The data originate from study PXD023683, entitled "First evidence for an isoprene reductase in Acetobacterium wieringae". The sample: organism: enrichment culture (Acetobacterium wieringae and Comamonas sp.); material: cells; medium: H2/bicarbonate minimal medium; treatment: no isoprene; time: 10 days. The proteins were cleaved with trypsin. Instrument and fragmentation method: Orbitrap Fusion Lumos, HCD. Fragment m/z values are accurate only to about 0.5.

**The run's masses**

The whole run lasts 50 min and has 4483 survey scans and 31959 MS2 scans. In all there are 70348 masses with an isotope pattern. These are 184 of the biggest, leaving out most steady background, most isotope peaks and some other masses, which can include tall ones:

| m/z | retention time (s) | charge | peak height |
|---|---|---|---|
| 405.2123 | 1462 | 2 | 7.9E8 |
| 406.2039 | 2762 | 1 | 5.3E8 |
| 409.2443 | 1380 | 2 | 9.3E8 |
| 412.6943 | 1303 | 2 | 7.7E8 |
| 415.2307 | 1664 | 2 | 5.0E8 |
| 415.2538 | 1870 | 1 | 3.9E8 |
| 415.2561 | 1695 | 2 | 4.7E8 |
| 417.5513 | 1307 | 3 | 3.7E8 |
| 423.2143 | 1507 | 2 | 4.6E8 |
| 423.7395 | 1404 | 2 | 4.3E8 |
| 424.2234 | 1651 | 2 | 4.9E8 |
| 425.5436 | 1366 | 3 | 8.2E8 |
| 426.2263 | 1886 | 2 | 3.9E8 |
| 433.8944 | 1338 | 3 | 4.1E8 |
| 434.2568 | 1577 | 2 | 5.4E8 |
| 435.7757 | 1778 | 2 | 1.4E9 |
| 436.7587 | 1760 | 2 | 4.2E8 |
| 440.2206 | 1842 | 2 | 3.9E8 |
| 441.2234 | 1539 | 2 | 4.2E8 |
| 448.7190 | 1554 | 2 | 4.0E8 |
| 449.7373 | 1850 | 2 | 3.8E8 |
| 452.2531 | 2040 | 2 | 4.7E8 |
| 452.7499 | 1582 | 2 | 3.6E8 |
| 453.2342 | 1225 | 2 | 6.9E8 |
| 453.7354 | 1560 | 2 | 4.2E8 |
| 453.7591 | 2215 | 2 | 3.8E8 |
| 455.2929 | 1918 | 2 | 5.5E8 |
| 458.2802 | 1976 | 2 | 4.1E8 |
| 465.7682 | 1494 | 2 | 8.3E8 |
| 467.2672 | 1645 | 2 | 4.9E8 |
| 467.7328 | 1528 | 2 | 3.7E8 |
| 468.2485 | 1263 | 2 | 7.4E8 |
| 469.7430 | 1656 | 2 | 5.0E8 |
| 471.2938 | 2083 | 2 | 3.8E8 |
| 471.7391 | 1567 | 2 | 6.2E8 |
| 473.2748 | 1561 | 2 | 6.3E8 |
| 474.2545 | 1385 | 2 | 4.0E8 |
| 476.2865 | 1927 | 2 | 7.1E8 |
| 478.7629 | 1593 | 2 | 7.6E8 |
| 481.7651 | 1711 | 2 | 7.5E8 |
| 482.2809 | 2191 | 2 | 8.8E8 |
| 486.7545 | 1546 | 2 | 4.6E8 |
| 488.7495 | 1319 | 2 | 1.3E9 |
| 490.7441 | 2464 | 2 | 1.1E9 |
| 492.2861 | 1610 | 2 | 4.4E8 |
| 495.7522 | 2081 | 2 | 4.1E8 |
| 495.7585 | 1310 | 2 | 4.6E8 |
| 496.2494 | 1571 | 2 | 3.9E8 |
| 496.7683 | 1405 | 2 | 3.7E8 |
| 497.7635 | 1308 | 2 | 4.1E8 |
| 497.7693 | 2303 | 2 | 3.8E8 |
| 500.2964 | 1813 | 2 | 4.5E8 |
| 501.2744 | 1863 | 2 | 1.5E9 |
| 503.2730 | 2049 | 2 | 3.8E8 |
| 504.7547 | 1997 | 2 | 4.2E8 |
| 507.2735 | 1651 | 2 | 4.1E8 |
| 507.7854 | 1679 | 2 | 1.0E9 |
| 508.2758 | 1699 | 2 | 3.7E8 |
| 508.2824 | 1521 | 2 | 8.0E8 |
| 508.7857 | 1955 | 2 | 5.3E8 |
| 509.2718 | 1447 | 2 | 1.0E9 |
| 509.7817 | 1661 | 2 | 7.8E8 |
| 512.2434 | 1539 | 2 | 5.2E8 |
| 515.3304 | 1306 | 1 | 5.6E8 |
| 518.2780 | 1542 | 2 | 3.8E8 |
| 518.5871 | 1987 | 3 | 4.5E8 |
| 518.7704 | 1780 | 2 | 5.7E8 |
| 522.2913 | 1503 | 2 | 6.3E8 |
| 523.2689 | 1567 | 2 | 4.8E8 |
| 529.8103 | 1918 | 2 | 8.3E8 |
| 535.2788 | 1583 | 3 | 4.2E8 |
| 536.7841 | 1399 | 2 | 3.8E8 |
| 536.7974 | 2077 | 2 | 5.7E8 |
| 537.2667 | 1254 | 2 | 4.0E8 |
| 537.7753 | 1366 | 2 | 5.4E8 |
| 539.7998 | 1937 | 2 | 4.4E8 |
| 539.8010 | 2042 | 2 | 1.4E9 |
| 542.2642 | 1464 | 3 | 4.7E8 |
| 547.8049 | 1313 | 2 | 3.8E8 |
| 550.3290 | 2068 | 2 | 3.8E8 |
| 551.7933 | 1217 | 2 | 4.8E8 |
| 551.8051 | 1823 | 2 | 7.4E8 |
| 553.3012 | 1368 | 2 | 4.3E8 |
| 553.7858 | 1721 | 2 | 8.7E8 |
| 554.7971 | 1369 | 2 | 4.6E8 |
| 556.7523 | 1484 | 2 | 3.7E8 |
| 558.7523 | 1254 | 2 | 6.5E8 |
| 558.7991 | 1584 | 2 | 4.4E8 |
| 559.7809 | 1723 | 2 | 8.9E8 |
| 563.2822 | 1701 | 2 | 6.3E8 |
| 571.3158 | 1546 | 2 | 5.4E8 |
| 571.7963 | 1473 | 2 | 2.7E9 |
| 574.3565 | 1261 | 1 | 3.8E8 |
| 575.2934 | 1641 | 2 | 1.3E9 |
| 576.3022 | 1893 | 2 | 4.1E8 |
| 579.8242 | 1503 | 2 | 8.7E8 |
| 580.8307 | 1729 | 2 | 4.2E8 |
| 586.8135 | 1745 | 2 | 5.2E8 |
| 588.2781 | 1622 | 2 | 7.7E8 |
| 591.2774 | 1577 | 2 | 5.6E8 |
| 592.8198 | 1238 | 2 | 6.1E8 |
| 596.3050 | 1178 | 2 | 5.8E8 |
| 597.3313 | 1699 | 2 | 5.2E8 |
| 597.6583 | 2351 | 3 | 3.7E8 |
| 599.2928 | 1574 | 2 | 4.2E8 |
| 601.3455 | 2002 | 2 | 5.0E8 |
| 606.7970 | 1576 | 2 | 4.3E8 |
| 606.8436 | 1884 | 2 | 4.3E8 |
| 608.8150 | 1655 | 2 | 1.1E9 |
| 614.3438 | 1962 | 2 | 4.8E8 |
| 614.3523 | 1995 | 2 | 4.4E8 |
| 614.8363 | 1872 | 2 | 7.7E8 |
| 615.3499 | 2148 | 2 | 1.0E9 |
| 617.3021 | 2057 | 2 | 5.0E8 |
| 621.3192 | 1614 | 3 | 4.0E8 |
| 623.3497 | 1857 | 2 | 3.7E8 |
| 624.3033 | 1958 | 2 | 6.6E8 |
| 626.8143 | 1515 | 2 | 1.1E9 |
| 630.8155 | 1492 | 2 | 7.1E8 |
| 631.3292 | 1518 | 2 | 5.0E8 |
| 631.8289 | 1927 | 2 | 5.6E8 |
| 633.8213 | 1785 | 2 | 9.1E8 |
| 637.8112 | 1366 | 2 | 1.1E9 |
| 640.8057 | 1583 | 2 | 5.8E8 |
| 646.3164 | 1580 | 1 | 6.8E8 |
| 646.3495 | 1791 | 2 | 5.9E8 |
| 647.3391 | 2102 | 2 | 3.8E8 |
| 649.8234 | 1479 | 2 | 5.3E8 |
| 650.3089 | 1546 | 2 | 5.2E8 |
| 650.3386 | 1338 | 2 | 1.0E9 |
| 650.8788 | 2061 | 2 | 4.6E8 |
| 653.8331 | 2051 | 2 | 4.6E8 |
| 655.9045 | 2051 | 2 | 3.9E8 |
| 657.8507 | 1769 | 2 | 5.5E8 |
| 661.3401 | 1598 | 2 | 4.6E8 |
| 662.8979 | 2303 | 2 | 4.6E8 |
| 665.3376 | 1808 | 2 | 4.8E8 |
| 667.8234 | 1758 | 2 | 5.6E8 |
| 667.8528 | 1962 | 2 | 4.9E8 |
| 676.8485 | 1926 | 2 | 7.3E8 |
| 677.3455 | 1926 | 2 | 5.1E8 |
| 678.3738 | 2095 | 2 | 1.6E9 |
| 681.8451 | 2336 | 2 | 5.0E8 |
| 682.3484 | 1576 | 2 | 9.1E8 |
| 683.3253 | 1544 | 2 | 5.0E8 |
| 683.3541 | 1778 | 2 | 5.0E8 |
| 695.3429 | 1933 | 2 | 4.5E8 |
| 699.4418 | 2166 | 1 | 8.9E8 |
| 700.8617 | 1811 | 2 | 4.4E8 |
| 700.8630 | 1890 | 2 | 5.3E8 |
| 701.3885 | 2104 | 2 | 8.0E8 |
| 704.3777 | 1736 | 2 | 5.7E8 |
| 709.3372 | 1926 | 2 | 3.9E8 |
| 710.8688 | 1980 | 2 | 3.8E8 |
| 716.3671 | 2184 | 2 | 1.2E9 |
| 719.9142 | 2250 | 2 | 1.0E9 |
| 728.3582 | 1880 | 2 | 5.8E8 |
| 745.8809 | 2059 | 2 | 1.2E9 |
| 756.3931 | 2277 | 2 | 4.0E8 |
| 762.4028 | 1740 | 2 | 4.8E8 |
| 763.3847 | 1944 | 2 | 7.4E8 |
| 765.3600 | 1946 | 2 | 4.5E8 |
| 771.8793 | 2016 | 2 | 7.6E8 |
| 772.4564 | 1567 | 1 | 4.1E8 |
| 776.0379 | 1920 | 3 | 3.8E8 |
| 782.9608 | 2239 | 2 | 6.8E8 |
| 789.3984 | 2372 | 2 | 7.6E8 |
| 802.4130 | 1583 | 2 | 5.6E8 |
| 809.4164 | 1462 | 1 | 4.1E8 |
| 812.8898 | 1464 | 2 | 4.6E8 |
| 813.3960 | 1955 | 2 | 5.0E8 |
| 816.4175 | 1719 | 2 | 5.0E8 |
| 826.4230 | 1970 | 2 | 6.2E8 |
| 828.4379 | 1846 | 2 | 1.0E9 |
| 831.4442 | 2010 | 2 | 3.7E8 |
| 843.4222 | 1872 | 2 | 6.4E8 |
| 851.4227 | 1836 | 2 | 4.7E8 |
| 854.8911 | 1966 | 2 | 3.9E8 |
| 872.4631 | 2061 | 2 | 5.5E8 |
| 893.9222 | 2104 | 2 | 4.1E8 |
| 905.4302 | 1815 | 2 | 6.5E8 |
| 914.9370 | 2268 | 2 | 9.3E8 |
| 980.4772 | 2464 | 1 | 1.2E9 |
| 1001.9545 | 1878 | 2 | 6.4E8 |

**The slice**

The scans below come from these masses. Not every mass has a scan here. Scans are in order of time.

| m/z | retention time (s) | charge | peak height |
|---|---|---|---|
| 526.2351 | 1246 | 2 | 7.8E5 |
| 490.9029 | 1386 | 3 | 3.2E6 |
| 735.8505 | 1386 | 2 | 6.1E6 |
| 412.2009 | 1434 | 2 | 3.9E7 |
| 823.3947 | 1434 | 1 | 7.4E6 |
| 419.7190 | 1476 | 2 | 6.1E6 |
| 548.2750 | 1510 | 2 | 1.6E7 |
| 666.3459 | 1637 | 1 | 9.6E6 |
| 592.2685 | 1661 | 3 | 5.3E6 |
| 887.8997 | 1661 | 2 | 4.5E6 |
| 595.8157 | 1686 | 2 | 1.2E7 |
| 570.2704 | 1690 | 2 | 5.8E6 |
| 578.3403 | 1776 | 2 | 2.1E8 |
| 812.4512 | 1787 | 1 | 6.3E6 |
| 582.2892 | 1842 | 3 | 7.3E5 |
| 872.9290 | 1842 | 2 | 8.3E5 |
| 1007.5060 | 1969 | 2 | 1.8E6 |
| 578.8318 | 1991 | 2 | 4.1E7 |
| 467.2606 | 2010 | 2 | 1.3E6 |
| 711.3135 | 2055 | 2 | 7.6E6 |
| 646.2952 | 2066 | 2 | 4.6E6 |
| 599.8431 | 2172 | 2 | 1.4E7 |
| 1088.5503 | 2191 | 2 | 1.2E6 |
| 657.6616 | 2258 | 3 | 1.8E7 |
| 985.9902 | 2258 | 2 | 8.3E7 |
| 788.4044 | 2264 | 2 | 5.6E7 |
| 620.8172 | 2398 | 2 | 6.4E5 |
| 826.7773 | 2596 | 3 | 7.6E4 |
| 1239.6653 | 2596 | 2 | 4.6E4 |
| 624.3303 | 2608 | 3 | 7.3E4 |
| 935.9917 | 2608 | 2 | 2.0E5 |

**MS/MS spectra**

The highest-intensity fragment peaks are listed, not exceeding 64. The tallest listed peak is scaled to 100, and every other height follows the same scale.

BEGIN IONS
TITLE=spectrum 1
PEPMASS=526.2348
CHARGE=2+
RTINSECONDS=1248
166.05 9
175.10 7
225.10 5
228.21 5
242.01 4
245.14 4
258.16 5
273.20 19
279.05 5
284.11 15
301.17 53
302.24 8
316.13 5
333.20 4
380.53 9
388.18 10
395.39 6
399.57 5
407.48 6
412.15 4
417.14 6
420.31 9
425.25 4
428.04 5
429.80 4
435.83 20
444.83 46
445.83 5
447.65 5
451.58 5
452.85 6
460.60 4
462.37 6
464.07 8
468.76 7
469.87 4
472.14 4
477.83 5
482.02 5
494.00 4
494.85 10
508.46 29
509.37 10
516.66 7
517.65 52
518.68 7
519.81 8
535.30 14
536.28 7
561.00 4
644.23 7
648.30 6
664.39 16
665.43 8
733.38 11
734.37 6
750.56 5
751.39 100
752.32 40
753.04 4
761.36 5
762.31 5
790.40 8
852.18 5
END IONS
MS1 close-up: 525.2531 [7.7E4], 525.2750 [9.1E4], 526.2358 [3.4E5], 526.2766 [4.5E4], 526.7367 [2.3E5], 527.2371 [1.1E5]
Peaks accounted for: y(1) = 175.10, y(3) = 333.20, y(5) = 535.30, y(6) = 664.39, y(7) = 751.39, y(8)²⁺ = 444.83, b(2) = 301.17, b(3) = 388.18, b(7) = 790.40, y(2)-NH3 = 245.14, y(7)-H2O = 733.38, y(8)-H2O²⁺ = 435.83, b(2)-NH3 = 284.11, a(2) = 273.20, prec-H2O²⁺ = 517.65, y(5) M+1 = 536.28, y(6) M+1 = 665.43, y(7) M+1 = 752.32
Proposed peptide: YHSEAMASR
P(correct): 99%
Other contenders: none in contention

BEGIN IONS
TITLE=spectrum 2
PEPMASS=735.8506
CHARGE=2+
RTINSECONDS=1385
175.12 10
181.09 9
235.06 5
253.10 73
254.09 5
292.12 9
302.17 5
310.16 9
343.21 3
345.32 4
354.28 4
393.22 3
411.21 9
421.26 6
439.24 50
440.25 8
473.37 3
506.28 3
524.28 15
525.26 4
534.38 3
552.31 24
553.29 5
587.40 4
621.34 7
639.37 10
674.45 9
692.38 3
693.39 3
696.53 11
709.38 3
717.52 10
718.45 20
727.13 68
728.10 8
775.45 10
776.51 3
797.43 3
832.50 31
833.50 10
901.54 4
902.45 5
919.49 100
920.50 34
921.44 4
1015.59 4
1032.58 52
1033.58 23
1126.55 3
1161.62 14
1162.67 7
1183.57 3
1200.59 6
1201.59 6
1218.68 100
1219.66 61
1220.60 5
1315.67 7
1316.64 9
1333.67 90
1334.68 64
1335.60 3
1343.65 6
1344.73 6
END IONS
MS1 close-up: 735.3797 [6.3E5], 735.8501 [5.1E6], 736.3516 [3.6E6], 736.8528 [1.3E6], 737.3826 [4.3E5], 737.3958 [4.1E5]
Peaks accounted for: y(1) = 175.12, y(3) = 345.32, y(4) = 473.37, y(5) = 587.40, y(6) = 674.45, y(7) = 775.45, y(8) = 832.50, y(9) = 919.49, y(10) = 1032.58, y(11) = 1161.62, y(12) = 1218.68, y(13) = 1333.67, b(2) = 253.10, b(3) = 310.16, b(4) = 439.24, b(5) = 552.31, b(6) = 639.37, b(7) = 696.53, b(8) = 797.43, b(11) = 1126.55, b(12) = 1183.57, y(9)-H2O = 901.54, y(9)-NH3 = 902.45, y(10)-NH3 = 1015.59, y(12)-H2O = 1200.59, y(12)-NH3 = 1201.59, y(13)-H2O = 1315.67, y(13)-NH3 = 1316.64, b(2)-H2O = 235.06, b(3)-H2O = 292.12, b(4)-H2O = 421.26, b(5)-H2O = 534.38, b(6)-H2O = 621.34, a(4) = 411.21, a(5) = 524.28, prec-H2O²⁺ = 727.13, b(4) M+1 = 440.25, b(5) M+1 = 553.29, y(7) M+1 = 776.51, y(8) M+1 = 833.50, y(9) M+1 = 920.50, y(10) M+1 = 1033.58, y(11) M+1 = 1162.67, y(12) M+1 = 1219.66, y(13) M+1 = 1334.68
Proposed peptide: HDGEISGTSNQGLR
P(correct): 99%
Other contenders: none in contention

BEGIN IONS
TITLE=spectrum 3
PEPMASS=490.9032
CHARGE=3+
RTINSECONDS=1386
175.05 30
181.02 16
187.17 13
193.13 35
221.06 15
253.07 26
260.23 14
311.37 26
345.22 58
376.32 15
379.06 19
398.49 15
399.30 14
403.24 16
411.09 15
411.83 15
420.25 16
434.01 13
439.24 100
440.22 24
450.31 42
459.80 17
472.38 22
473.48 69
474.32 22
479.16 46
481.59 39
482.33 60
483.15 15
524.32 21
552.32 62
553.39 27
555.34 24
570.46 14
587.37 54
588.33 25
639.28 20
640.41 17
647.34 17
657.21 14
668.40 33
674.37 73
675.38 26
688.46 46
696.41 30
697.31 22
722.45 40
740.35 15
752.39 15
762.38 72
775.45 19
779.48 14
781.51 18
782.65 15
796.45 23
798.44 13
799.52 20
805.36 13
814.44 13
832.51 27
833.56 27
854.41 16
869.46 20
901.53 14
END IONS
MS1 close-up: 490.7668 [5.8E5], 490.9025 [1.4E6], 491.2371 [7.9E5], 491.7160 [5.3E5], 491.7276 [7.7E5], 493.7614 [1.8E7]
Same neutral mass as scan 2, at another charge and at about the same time. Shared peaks include that scan's b(7), y(1), y(3), y(4), y(5), y(6), y(7) and y(8).
Peaks accounted for: y(1) = 175.05, y(3) = 345.22, y(4) = 473.48, y(5) = 587.37, y(6) = 674.37, y(7) = 775.45, y(8) = 832.51, b(2) = 253.07, b(4) = 439.24, b(5) = 552.32, b(6) = 639.28, b(7) = 696.41, b(4) M+1 = 440.22, y(4) M+1 = 474.32, b(5) M+1 = 553.39, y(5) M+1 = 588.33, y(6) M+1 = 675.38
Proposed peptide: HDGEISGTSNQGLR
P(correct): 99%
Other contenders: none in contention

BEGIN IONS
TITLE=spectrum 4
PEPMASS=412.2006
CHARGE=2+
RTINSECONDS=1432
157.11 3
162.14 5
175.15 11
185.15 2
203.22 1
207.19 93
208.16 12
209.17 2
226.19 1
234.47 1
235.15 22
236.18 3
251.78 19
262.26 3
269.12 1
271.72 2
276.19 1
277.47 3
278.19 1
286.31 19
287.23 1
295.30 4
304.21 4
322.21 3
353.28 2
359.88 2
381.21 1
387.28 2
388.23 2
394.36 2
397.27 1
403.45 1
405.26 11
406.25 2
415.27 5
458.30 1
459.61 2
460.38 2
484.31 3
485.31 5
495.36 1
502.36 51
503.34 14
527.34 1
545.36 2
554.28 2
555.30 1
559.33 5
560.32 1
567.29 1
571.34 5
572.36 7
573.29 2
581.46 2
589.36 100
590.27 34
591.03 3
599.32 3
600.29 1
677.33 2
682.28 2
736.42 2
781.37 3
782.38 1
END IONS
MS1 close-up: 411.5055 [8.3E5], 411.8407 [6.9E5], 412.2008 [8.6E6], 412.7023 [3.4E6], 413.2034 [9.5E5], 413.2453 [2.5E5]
Peaks accounted for: y(1) = 175.15, y(3) = 405.26, y(4) = 502.36, y(4)²⁺ = 251.78, y(5) = 589.36, y(5)²⁺ = 295.30, b(2) = 235.15, b(3) = 322.21, y(1)-H2O = 157.11, y(4)-H2O = 484.31, y(4)-NH3 = 485.31, y(5)-H2O = 571.34, y(5)-NH3 = 572.36, a(2) = 207.19, y(5)-H2O²⁺ or y(2)-H2O = 286.31, y(3) M+1 = 406.25, y(4) M+1 = 503.34, y(5)-NH3 M+1 = 573.29, y(5) M+1 = 590.27
Proposed peptide: SFSPTER
P(correct): 99%
Other contenders: none in contention

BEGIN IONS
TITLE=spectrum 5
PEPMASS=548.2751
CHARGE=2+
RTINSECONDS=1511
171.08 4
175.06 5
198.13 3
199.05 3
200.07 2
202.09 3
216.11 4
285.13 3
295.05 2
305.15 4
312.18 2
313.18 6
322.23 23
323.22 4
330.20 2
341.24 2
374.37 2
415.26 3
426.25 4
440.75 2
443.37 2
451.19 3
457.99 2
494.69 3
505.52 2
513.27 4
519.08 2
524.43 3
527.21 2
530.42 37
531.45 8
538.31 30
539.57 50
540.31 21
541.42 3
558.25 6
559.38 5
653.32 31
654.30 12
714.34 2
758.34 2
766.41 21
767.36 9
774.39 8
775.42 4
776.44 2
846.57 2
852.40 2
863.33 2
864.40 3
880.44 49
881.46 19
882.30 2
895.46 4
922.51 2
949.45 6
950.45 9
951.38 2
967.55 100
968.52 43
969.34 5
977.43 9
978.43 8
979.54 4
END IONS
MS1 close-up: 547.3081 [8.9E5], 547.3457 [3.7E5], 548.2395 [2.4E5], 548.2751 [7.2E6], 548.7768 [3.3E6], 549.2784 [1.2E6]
Peaks accounted for: y(1) = 175.06, y(2) = 322.23, y(3) = 451.19, y(4) = 538.31, y(5) = 653.32, y(6) = 766.41, y(7) = 880.44, y(7)²⁺ = 440.75, y(8) = 967.55, b(2) = 216.11, b(3) = 330.20, b(4) = 443.37, b(5) = 558.25, b(7) = 774.39, y(2)-NH3 = 305.15, y(8)-H2O = 949.45, y(8)-NH3 = 950.45, b(2)-H2O = 198.13, b(3)-H2O = 312.18, b(3)-NH3 = 313.18, b(4)-NH3 = 426.25, b(5)-H2O = 540.31, a(4) = 415.26, prec-H2O²⁺ = 539.57, y(5) M+1 = 654.30, y(6) M+1 = 767.36, b(7) M+1 = 775.42, y(7) M+1 = 881.46, y(8)-NH3 M+1 = 951.38, y(8) M+1 = 968.52
Proposed peptide: KSNLDSEFR
P(correct): 99%
Other contenders: none in contention

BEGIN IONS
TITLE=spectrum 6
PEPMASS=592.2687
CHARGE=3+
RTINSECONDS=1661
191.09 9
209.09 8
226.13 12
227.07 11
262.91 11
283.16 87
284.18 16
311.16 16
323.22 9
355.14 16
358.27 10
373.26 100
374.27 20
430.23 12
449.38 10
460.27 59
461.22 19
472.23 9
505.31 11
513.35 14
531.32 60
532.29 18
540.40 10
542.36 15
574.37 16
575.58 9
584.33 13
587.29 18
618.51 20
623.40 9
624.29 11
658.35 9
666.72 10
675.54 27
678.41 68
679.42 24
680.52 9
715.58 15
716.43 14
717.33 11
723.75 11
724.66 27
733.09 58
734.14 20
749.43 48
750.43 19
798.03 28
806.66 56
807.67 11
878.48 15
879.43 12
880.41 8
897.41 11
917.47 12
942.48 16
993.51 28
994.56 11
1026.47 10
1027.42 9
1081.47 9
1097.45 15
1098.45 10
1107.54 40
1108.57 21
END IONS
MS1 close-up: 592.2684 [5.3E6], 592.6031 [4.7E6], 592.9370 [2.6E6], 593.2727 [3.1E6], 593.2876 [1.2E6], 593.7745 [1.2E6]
Peaks accounted for: y(3) = 373.26, y(4) = 460.27, y(5) = 531.32, y(6) = 678.41, y(7) = 749.43, y(8) = 878.48, y(9) = 993.51, y(10) = 1107.54, y(11)²⁺ = 618.51, y(12)²⁺ = 675.54, y(13)²⁺ = 733.09, y(14)²⁺ = 806.66, b(2) = 311.16, b(7) = 897.41, b(7)²⁺ = 449.38, b(8) = 1026.47, b(9) = 1097.45, b(11)²⁺ = 658.35, y(5)-H2O = 513.35, a(2) = 283.16, b(9)-H2O²⁺ or b(4) = 540.40, y(3) M+1 = 374.27, y(4) M+1 = 461.22, y(5) M+1 = 532.29, y(6) M+1 = 679.42, y(9) M+1 = 994.56, b(9) M+1 = 1098.45, y(10) M+1 = 1108.57
Proposed peptide: YFDNKNDEAFASPEK
P(correct): 99%
Other contenders: none in contention

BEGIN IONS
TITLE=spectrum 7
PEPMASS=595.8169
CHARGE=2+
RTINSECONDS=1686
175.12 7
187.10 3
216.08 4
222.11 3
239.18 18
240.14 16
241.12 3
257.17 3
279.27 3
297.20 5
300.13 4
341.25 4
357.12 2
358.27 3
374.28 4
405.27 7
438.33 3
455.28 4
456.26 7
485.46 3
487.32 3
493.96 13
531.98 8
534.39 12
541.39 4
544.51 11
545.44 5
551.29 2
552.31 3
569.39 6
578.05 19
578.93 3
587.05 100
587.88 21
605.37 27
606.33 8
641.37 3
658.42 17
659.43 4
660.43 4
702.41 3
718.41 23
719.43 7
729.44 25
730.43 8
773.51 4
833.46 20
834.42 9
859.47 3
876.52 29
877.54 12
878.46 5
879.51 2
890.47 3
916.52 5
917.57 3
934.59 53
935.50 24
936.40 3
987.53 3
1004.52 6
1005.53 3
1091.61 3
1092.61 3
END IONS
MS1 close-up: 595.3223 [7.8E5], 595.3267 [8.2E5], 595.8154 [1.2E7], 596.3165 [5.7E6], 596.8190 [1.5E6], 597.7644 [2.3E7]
Peaks accounted for: y(1) = 175.12, y(3) = 374.28, y(4) = 487.32, y(5) = 544.51, y(6) = 658.42, y(7) = 729.44, y(8) = 876.52, y(9) = 1004.52, y(10) = 1091.61, b(2) = 187.10, y(6)-NH3 = 641.37, y(8)-NH3 = 859.47, y(9)-NH3 = 987.53, b(3)-H2O = 297.20, prec-H2O²⁺ = 587.05, y(5) M+1 = 545.44, y(6) M+1 = 659.43, y(7) M+1 = 730.43, y(8) M+1 = 877.54, y(9) M+1 = 1005.53
Proposed peptide: VSQFANGLQAR
P(correct): 99%
Other contenders: none in contention

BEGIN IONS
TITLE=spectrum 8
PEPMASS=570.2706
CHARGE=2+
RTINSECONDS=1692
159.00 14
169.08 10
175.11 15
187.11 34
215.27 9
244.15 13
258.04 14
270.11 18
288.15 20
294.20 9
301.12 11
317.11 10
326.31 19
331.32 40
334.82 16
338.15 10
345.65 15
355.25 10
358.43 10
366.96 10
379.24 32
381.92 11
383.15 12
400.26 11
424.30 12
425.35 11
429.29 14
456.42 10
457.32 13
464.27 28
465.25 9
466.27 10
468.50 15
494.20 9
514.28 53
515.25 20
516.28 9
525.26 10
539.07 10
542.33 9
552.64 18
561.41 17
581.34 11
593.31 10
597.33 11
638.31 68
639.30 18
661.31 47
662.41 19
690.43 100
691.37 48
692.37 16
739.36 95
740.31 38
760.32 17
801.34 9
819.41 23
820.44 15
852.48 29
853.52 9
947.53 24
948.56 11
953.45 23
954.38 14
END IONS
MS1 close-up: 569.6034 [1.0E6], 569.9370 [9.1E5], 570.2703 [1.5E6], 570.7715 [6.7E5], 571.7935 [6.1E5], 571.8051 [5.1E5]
Peaks accounted for: y(1) = 175.11, y(3) = 379.24, y(4) = 494.20, y(5) = 581.34, y(6) = 638.31, y(7) = 739.36, y(8) = 852.48, y(9) = 953.45, b(2) = 187.11, b(3) = 288.15, b(2)-H2O = 169.08, b(3)-H2O = 270.11, b(4)-H2O = 383.15, b(10)-H2O = 947.53, prec-H2O²⁺ = 561.41, y(6) M+1 = 639.30, y(7) M+1 = 740.31, y(8) M+1 = 853.52, b(10)-H2O M+1 = 948.56, y(9) M+1 = 954.38
Proposed peptide: GETLTGSDFGR
P(correct): 99%
Other contenders: none in contention

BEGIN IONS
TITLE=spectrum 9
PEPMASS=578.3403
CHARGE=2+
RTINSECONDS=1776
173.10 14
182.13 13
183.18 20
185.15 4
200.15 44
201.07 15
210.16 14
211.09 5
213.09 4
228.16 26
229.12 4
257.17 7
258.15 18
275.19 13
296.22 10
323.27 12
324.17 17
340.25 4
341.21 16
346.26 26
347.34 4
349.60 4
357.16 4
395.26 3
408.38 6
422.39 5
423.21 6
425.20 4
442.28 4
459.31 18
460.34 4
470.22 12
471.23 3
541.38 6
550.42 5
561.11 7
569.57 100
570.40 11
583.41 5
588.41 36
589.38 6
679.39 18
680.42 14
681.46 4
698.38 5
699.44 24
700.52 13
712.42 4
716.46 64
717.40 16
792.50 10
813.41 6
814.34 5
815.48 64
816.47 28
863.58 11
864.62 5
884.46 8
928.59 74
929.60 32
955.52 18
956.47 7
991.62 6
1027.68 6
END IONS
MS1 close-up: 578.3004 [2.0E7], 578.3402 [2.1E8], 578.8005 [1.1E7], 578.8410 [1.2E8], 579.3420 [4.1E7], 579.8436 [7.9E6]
Peaks accounted for: y(2) = 275.19, y(3) = 346.26, y(4) = 459.31, y(5) = 588.41, y(6) = 716.46, y(7) = 815.48, y(7)²⁺ = 408.38, y(8) = 928.59, y(9) = 1027.68, b(2) = 228.16, b(3) = 341.21, y(2)-H2O = 257.17, y(2)-NH3 = 258.15, y(4)-NH3 = 442.28, y(6)-H2O = 698.38, y(6)-NH3 = 699.44, b(2)-H2O = 210.16, b(3)-H2O = 323.27, b(3)-NH3 = 324.17, b(4)-H2O = 422.39, b(4)-NH3 = 423.21, b(5)-H2O = 550.42, b(6)-H2O = 679.39, b(7)-H2O = 792.50, b(8)-H2O = 863.58, b(9)-H2O = 991.62, a(2) = 200.15, prec-H2O²⁺ = 569.57, y(4) M+1 = 460.34, y(5) M+1 = 589.38, y(6)-NH3 M+1 = 700.52, y(6) M+1 = 717.40, y(7) M+1 = 816.47, y(8) M+1 = 929.60
Proposed peptide: QVIVQEIAQK
P(correct): 99%
Other contenders: none in contention

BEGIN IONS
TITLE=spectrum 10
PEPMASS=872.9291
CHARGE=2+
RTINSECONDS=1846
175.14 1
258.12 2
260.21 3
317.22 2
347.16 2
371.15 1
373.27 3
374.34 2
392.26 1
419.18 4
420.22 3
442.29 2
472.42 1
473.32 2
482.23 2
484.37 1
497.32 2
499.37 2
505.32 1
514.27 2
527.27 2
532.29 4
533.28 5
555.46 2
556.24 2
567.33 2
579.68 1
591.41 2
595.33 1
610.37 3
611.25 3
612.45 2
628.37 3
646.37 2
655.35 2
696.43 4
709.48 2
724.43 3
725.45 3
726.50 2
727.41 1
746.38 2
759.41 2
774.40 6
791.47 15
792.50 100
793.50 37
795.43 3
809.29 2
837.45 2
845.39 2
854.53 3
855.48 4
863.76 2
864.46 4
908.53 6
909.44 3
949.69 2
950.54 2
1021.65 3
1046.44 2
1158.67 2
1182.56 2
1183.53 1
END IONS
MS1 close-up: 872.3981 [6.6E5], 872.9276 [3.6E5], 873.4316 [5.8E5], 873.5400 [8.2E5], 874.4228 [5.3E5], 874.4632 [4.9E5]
Peaks accounted for: y(6) = 795.43, y(7) = 908.53, b(6) = 724.43, b(7) = 837.45, y(10)-H2O²⁺ = 628.37, y(7) M+1 = 909.44
Proposed peptide: LNDEDHLLVETQYR
P(correct): 90%
Other contenders: none in contention

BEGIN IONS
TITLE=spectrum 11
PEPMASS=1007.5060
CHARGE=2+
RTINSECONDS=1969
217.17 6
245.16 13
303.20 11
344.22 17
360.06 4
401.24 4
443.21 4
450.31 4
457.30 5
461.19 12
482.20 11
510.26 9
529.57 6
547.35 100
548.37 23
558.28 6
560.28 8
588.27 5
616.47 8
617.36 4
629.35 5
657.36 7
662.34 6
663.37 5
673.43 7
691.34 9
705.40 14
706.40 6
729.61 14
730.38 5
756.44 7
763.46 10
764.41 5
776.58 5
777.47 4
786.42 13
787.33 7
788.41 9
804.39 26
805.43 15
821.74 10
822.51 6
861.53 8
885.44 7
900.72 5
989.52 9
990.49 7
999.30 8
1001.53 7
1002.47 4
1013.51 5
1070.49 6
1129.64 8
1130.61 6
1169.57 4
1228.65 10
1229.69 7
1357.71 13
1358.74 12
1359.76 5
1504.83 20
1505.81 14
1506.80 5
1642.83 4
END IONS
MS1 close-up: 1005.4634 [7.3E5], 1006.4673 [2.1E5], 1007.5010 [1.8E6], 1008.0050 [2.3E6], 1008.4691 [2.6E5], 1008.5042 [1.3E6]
Peaks accounted for: y(5) = 616.47, y(7) = 788.41, y(9) = 1001.53, y(10) = 1129.64, y(11) = 1228.65, y(12) = 1357.71, y(13) = 1504.83, y(14)²⁺ = 821.74, y(16)²⁺ = 900.72, b(5) = 510.26, b(6) = 657.36, b(7) = 786.42, b(8) = 885.44, b(9) = 1013.51, a(5) = 482.20, a(6) = 629.35, y(5) M+1 = 617.36, b(7) M+1 = 787.33, y(9) M+1 = 1002.47, y(10) M+1 = 1130.61, y(11) M+1 = 1229.69, y(12) M+1 = 1358.74, y(13) M+1 = 1505.81
Proposed peptide: VDSAHFEVQNVGDNIITR
P(correct): 99%
Other contenders: none in contention

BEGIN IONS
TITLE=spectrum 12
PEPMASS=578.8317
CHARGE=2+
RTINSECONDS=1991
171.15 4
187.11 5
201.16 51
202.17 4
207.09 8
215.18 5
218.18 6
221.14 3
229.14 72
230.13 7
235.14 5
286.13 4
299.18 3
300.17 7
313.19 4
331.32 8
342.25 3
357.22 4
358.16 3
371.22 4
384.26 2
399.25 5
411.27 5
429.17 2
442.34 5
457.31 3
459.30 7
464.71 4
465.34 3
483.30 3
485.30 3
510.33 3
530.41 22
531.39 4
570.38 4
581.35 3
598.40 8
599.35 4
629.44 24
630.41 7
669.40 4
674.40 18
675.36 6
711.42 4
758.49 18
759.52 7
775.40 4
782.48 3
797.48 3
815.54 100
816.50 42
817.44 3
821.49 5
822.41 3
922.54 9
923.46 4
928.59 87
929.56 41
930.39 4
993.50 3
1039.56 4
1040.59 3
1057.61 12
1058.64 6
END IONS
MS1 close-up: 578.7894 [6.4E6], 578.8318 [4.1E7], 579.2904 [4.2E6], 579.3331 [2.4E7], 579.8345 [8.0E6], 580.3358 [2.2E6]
Peaks accounted for: y(2) = 218.18, y(3) = 331.32, y(4) = 459.30, y(5) = 530.41, y(6) = 629.44, y(7) = 758.49, y(8) = 815.54, y(9) = 928.59, y(10) = 1057.61, b(2) = 229.14, b(3) = 342.25, b(4) = 399.25, y(4)-NH3 = 442.34, y(8)-H2O = 797.48, y(10)-H2O = 1039.56, b(5)-H2O = 510.33, b(9)-NH3 = 922.54, b(10)-NH3 = 993.50, a(2) = 201.16, a(4) = 371.22, y(5) M+1 = 531.39, y(6) M+1 = 630.41, y(7) M+1 = 759.52, y(8) M+1 = 816.50, b(9)-NH3 M+1 = 923.46, y(9) M+1 = 929.56, y(10) M+1 = 1058.64
Proposed peptide: VEIGEVAQLAK
P(correct): 99%
Other contenders: none in contention

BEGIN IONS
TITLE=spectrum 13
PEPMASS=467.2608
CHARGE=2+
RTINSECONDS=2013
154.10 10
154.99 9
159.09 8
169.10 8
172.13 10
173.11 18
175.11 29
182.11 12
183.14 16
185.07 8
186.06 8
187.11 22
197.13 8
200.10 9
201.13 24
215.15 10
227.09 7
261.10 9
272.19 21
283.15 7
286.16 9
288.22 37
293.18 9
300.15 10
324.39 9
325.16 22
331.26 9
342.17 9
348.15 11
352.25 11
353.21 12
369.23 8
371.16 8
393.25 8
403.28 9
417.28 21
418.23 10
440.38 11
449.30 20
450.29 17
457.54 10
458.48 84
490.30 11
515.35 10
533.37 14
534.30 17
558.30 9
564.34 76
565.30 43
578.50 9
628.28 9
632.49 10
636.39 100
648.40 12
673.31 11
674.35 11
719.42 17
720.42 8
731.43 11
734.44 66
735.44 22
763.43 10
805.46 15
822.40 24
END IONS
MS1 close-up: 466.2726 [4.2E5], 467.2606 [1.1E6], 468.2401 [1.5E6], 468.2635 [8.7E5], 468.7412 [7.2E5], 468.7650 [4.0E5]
Peaks accounted for: y(1) = 175.11, y(2) = 288.22, y(3) = 417.28, y(4) = 564.34, y(4)²⁺ = 283.15, y(6) = 734.44, y(7) = 805.46, y(7)²⁺ = 403.28, b(2) = 200.10, b(2)-H2O = 182.11, b(2)-NH3 = 183.14, b(4)-H2O = 352.25, b(4)-NH3 = 353.21, b(6)-H2O = 628.28, a(2) = 172.13, prec-H2O²⁺ = 458.48, y(6) M+1 = 735.44
Proposed peptide: QAGIFEIR
P(correct): 90%
Other contenders: none in contention

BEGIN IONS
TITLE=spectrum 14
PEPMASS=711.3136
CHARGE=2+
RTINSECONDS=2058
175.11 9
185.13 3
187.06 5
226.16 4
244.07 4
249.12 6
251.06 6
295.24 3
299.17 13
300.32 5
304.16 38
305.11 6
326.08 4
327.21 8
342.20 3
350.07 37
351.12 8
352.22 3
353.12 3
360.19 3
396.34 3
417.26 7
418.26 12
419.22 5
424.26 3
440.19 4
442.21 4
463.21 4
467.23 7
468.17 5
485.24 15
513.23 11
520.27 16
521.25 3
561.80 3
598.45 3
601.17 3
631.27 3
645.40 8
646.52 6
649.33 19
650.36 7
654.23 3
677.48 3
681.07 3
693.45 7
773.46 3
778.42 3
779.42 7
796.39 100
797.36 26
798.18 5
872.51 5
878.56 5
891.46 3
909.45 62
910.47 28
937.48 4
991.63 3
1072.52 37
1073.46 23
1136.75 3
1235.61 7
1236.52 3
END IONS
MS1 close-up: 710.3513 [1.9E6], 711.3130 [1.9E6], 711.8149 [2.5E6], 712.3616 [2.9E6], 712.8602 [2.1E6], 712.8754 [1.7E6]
Peaks accounted for: y(1) = 175.11, y(2) = 304.16, y(3) = 419.22, y(4) = 520.27, y(5) = 649.33, y(6) = 796.39, y(7) = 909.45, y(8) = 1072.52, y(9) = 1235.61, b(2) = 187.06, b(3) = 350.07, b(4) = 513.23, b(6) = 773.46, y(5)-H2O = 631.27, y(6)-H2O = 778.42, y(6)-NH3 = 779.42, y(7)-H2O = 891.46, a(4) = 485.24, b(3) M+1 = 351.12, y(4) M+1 = 521.25, y(5) M+1 = 650.36, y(6) M+1 = 797.36, y(7) M+1 = 910.47, y(8) M+1 = 1073.46, y(9) M+1 = 1236.52
Proposed peptide: ADYYIFETDER
P(correct): 99%
Other contenders: none in contention

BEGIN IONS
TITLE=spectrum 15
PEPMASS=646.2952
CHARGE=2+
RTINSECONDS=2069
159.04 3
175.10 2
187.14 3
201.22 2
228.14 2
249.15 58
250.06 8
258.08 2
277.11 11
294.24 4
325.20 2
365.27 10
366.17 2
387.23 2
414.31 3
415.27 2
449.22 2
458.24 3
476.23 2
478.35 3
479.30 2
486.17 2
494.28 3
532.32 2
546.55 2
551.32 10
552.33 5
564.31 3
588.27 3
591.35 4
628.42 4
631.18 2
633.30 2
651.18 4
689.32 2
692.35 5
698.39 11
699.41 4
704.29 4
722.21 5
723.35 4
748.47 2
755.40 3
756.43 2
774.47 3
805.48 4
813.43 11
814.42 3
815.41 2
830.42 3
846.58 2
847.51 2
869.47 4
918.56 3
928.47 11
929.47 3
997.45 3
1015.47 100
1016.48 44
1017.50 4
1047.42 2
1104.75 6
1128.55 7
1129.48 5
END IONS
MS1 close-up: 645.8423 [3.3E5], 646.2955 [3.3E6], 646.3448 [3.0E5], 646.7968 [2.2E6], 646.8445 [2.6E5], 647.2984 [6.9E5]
Peaks accounted for: y(2) = 294.24, y(3) = 365.27, y(4) = 494.28, y(5) = 551.32, y(6) = 698.39, y(7) = 813.43, y(8) = 928.47, y(9) = 1015.47, y(10) = 1128.55, b(2) = 277.11, b(4) = 479.30, y(4)-H2O = 476.23, y(9)-H2O = 997.45, a(2) = 249.15, y(3) M+1 = 366.17, y(6) M+1 = 699.41, y(7) M+1 = 814.42, y(8) M+1 = 929.47, y(9) M+1 = 1016.48, y(10) M+1 = 1129.48
Proposed peptide: YISDDFGEAFK
P(correct): 99%
Other contenders: none in contention

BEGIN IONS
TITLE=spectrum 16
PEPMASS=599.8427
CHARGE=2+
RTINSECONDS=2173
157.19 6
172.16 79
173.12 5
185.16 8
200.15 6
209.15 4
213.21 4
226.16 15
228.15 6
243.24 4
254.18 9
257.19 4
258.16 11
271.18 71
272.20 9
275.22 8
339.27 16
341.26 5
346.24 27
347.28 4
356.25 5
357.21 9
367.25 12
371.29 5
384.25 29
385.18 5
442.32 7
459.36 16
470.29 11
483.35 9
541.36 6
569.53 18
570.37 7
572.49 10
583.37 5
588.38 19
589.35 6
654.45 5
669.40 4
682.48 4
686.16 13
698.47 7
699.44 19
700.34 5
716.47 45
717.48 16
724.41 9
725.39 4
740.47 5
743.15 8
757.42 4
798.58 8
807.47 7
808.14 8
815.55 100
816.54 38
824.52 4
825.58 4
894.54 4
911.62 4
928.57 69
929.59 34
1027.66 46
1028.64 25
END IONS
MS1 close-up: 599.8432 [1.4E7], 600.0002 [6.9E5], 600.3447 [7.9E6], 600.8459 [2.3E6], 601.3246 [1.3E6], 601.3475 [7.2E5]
Relative to scan 9, this peptide measures about 43.00 Da heavier. Recurring here: that scan's y(2), y(3), y(4), y(5), y(6), y(7), y(8) and y(9). Moved by the same mass: scan 9's b(2) to 271.18, b(3) to 384.25.
Peaks accounted for: y(2) = 275.22, y(3) = 346.24, y(4) = 459.36, y(5) = 588.38, y(6) = 716.47, y(7) = 815.55, y(8) = 928.57, y(9) = 1027.66, b(1) = 172.16, b(2) = 271.18, b(3) = 384.25, b(4) = 483.35, b(6) = 740.47, y(2)-H2O = 257.19, y(2)-NH3 = 258.16, y(4)-NH3 = 442.32, y(6)-H2O = 698.47, y(6)-NH3 = 699.44, y(8)-NH3 = 911.62, b(2)-NH3 = 254.18, b(3)-NH3 = 367.25, a(2) = 243.24, a(3) = 356.25, a(5) = 583.37, a(7) = 825.58, b(3) M+1 = 385.18, y(5) M+1 = 589.35, y(6)-NH3 M+1 = 700.34, y(6) M+1 = 717.48, y(7) M+1 = 816.54, y(8) M+1 = 929.59, y(9) M+1 = 1028.64
Proposed peptide: [+43.0058]-QVIVQEIAQK
P(correct): 90%
Other contenders: none in contention

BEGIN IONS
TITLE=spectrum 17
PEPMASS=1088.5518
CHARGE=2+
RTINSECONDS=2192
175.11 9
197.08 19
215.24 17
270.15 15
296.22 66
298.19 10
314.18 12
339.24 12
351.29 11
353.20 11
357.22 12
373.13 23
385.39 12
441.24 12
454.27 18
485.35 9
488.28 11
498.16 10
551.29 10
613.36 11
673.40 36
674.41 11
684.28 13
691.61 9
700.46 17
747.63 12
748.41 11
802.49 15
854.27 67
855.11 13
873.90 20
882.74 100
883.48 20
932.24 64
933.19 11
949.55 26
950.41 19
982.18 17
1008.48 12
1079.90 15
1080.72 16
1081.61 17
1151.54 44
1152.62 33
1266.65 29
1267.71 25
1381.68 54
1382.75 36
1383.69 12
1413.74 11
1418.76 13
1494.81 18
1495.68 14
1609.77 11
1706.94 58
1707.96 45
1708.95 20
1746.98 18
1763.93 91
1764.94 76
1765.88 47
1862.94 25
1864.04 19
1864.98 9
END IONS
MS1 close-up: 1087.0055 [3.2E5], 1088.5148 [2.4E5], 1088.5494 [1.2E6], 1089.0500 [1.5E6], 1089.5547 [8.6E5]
Peaks accounted for: y(1) = 175.11, y(4) = 488.28, y(6) = 673.40, y(7) = 802.49, y(8) = 949.55, y(9) = 1080.72, y(10) = 1151.54, y(11) = 1266.65, y(12) = 1381.68, y(12)²⁺ = 691.61, y(13) = 1494.81, y(14) = 1609.77, y(15) = 1706.94, y(15)²⁺ = 854.27, y(16) = 1763.93, y(16)²⁺ = 882.74, y(17) = 1862.94, y(17)²⁺ = 932.24, b(2) = 215.24, b(3) = 314.18, b(2)-H2O = 197.08, b(3)-H2O = 296.22, a(4) = 385.39, prec-H2O²⁺ = 1079.90, y(6) M+1 = 674.41, y(8) M+1 = 950.41, y(10) M+1 = 1152.62, y(11) M+1 = 1267.71, y(12) M+1 = 1382.75, y(13) M+1 = 1495.68, y(15) M+1 = 1707.96, y(16) M+1 = 1764.94, y(17) M+1 = 1864.04
Proposed peptide: ITVVGPDIDDAMFEGKDVVR
P(correct): 99%
Other contenders: none in contention

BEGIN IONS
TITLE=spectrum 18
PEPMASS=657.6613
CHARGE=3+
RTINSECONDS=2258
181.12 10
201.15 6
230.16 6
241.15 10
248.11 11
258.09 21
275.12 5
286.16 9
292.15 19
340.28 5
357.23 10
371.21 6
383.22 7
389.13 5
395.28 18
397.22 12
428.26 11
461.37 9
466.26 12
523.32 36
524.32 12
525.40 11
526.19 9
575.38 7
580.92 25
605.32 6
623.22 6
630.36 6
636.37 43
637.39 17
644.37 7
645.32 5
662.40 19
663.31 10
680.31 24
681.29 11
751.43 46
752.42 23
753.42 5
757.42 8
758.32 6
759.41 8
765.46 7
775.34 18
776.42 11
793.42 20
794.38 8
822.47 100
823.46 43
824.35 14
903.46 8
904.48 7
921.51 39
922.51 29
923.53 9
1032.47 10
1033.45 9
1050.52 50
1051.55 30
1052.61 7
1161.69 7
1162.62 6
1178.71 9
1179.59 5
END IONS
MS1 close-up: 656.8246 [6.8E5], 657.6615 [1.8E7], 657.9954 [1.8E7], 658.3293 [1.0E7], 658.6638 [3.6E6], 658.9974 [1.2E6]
Peaks accounted for: y(2) = 248.11, y(3) = 395.28, y(4) = 466.26, y(5) = 523.32, y(6) = 636.37, y(7) = 751.43, y(8) = 822.47, y(9) = 921.51, y(11) = 1178.71, b(2) = 292.15, b(5) = 623.22, b(6) = 680.31, b(7) = 793.42, b(7)²⁺ = 397.22, b(10)²⁺ = 575.38, y(2)-H2O = 230.16, y(11)-NH3 = 1161.69, y(11)-H2O²⁺ = 580.92, b(2)-NH3 = 275.12, b(5)-H2O = 605.32, b(7)-H2O = 775.34, a(7) = 765.46, y(9)²⁺ or b(8)²⁺ = 461.37, y(10) or b(9) = 1050.52, y(5) M+1 = 524.32, y(6) M+1 = 637.39, b(6) M+1 = 681.29, y(7) M+1 = 752.42, b(7) M+1 = 794.38, y(8) M+1 = 823.46, y(9) M+1 = 922.51, y(11)-NH3 M+1 = 1162.62, y(11) M+1 = 1179.59
Proposed peptide: YQTTEGIQEVADLGAFTK
P(correct): 99%
Other contenders: none in contention

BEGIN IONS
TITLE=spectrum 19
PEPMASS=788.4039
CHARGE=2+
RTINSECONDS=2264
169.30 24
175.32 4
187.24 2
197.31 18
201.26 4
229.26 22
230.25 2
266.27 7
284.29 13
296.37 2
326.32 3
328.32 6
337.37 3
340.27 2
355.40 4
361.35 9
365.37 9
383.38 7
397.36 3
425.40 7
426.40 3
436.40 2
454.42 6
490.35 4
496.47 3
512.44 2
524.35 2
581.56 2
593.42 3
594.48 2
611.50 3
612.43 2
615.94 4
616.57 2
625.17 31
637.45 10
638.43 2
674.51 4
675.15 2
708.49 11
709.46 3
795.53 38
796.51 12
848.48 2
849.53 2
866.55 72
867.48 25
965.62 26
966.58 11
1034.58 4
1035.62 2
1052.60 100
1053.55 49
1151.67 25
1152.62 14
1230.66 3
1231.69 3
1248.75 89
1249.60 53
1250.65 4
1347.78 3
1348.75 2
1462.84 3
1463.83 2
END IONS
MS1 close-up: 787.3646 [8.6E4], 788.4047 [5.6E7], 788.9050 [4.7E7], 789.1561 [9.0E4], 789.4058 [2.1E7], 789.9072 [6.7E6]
Peaks accounted for: y(1) = 175.32, y(3) = 361.35, y(4) = 490.35, y(5) = 637.45, y(6) = 708.49, y(7) = 795.53, y(8) = 866.55, y(9) = 965.62, y(10) = 1052.60, y(11) = 1151.67, y(12) = 1248.75, y(12)²⁺ = 625.17, y(13) = 1347.78, y(13)²⁺ = 674.51, y(14) = 1462.84, b(2) = 229.26, b(3) = 328.32, b(4) = 425.40, b(5) = 524.35, b(6) = 611.50, y(8)-H2O = 848.48, y(10)-H2O = 1034.58, y(12)-H2O = 1230.66, y(12)-H2O²⁺ = 615.94, b(6)-H2O = 593.42, a(2) = 201.26, a(4) = 397.36, a(5) = 496.47, y(5) M+1 = 638.43, y(6) M+1 = 709.46, y(7) M+1 = 796.51, y(8) M+1 = 867.48, y(9) M+1 = 966.58, y(10) M+1 = 1053.55, y(11) M+1 = 1152.62, y(12) M+1 = 1249.60, y(13) M+1 = 1348.75, y(14) M+1 = 1463.83
Proposed peptide: IDVPVSVASAFEGER
P(correct): 99%
Other contenders: none in contention

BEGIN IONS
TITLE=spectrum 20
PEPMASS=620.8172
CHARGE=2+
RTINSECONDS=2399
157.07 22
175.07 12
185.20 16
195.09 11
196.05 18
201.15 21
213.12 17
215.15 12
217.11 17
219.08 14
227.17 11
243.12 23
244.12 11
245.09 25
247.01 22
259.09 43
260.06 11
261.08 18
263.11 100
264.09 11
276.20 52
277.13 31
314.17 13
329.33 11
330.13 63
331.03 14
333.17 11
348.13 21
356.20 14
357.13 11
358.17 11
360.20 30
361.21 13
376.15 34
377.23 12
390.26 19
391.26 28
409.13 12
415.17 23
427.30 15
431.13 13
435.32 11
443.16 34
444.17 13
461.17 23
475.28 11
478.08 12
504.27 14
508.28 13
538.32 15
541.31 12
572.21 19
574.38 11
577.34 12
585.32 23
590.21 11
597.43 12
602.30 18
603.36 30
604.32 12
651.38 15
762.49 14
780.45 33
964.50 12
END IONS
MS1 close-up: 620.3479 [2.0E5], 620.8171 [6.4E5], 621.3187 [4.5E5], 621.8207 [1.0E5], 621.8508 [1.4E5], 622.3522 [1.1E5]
Peaks accounted for: y(2) = 263.11, y(3) = 391.26, y(4) = 538.32, y(5) = 651.38, y(6) = 780.45, y(8) = 964.50, b(3) = 348.13, b(4) = 461.17, b(5) = 590.21, b(2)-H2O = 259.09, b(3)-H2O = 330.13, b(4)-H2O = 443.16, b(5)-H2O = 572.21, b(4)-H2O M+1 = 444.17
Proposed peptide: EM[+15.9949]AIELFKPF
P(correct): 99%
Other contenders: none in contention

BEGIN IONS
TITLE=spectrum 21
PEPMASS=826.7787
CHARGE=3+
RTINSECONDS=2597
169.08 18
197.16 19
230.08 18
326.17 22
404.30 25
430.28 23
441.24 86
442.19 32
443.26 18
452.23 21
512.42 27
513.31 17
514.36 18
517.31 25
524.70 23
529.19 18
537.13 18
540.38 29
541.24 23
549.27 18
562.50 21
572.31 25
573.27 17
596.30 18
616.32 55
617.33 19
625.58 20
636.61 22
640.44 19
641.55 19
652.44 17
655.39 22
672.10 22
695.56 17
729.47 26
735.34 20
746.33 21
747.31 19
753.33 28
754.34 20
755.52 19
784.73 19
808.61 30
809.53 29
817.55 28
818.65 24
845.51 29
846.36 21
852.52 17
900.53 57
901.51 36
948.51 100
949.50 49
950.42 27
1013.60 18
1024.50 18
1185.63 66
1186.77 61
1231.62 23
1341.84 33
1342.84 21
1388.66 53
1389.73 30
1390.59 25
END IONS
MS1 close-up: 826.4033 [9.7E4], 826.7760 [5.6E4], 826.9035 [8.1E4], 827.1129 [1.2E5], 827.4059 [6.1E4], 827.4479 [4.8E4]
Peaks accounted for: y(3) = 404.30, y(4) = 517.31, y(5) = 616.32, y(6) = 729.47, y(8) = 900.53, y(9) = 1013.60, y(11) = 1185.63, y(13) = 1341.84, b(2) = 230.08, b(4) = 430.28, b(6) = 640.44, b(7) = 753.33, b(8) = 852.52, b(10) = 1024.50, b(7)-H2O = 735.34, y(5) M+1 = 617.33, y(8) M+1 = 901.51, y(11) M+1 = 1186.77, y(13) M+1 = 1342.84
Proposed peptide: TQAEPILVDGLGVGDIGNIVLNDR
P(correct): 99%
Other contenders: none in contention

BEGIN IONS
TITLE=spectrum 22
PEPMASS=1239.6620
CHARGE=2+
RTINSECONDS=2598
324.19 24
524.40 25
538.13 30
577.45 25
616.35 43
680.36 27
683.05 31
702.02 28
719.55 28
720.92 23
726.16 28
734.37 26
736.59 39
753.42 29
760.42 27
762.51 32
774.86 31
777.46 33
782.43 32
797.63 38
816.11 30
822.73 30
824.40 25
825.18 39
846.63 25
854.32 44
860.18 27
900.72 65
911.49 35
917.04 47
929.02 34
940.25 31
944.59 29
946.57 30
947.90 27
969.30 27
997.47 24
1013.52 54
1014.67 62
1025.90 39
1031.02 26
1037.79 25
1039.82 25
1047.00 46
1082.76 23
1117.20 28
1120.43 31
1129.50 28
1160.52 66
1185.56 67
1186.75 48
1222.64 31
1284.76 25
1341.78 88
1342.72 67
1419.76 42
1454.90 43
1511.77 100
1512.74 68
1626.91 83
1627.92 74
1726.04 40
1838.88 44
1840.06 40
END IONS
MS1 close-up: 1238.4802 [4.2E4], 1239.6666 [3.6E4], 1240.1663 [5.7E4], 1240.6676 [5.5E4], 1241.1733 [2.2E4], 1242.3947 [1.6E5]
The same neutral mass as scan 21, in a different charge state and at about the same time. Recurring here: that scan's b(7), y(5), y(8), y(9), y(11) and y(13).
Peaks accounted for: y(5) = 616.35, y(8) = 900.72, y(9) = 1013.52, y(11) = 1185.56, y(12) = 1284.76, y(13) = 1341.78, y(14) = 1454.90, y(15) = 1511.77, y(16) = 1626.91, y(17) = 1726.04, y(18) = 1838.88, b(7) = 753.42, a(8) = 824.40, y(11) M+1 = 1186.75, y(13) M+1 = 1342.72, y(15) M+1 = 1512.74, y(16) M+1 = 1627.92, y(18) M+1 = 1840.06
Proposed peptide: TQAEPILVDGLGVGDIGNIVLNDR
P(correct): 90%
Other contenders: none in contention

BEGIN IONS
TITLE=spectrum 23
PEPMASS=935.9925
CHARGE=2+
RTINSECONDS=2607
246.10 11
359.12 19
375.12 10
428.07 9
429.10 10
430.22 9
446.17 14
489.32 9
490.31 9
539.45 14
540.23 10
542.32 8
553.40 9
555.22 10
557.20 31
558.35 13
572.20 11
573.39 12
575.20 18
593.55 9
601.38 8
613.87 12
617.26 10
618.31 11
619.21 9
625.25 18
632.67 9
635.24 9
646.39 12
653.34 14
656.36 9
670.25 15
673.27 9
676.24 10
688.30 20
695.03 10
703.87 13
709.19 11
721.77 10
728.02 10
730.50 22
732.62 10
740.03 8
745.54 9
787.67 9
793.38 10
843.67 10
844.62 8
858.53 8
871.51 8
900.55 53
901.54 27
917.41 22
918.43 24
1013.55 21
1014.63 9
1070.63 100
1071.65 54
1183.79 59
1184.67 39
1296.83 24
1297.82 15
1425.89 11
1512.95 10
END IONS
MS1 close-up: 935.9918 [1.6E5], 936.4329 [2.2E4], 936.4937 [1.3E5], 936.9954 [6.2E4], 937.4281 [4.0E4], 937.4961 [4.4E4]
Peaks accounted for: y(2) = 246.10, y(3) = 375.12, y(5) = 617.26, y(6) = 730.50, y(8) = 900.55, y(9) = 1013.55, y(10) = 1070.63, y(11) = 1183.79, y(12) = 1296.83, y(13) = 1425.89, y(14) = 1512.95, b(3) = 359.12, b(4) = 446.17, b(5) = 575.20, b(6) = 688.30, b(8) = 858.53, b(4)-H2O = 428.07, b(4)-NH3 = 429.10, b(5)-H2O = 557.20, b(6)-H2O = 670.25, b(5)-H2O M+1 = 558.35, y(8) M+1 = 901.54, y(9) M+1 = 1014.63, y(10) M+1 = 1071.65, y(11) M+1 = 1184.67, y(12) M+1 = 1297.82
Proposed peptide: DDQSEIIGLGIIEIEAR
P(correct): 99%
Other contenders: none in contention

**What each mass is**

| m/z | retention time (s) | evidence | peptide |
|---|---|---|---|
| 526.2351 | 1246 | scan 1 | YHSEAMASR |
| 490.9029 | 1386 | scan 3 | HDGEISGTSNQGLR |
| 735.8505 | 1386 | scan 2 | HDGEISGTSNQGLR |
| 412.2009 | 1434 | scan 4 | SFSPTER |
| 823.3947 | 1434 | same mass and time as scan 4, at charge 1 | SFSPTER |
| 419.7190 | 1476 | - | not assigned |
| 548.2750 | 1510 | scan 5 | KSNLDSEFR |
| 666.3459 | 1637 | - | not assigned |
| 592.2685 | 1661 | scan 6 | YFDNKNDEAFASPEK |
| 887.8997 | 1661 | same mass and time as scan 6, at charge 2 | YFDNKNDEAFASPEK |
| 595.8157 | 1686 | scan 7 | VSQFANGLQAR |
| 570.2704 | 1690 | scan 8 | GETLTGSDFGR |
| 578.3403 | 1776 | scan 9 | QVIVQEIAQK |
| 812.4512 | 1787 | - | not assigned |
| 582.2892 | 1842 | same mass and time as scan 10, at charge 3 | LNDEDHLLVETQYR |
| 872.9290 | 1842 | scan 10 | LNDEDHLLVETQYR |
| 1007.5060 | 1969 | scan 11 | VDSAHFEVQNVGDNIITR |
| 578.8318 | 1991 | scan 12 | VEIGEVAQLAK |
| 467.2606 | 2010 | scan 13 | QAGIFEIR |
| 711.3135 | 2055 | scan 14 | ADYYIFETDER |
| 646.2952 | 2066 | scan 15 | YISDDFGEAFK |
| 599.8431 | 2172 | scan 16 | [+43.0058]-QVIVQEIAQK |
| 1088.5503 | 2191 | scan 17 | ITVVGPDIDDAMFEGKDVVR |
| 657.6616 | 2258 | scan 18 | YQTTEGIQEVADLGAFTK |
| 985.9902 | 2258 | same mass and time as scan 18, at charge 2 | YQTTEGIQEVADLGAFTK |
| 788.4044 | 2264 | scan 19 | IDVPVSVASAFEGER |
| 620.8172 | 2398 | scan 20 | EM[+15.9949]AIELFKPF |
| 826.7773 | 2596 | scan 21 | TQAEPILVDGLGVGDIGNIVLNDR |
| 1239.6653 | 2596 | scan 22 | TQAEPILVDGLGVGDIGNIVLNDR |
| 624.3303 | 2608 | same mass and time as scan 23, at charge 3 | DDQSEIIGLGIIEIEAR |
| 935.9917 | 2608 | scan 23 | DDQSEIIGLGIIEIEAR |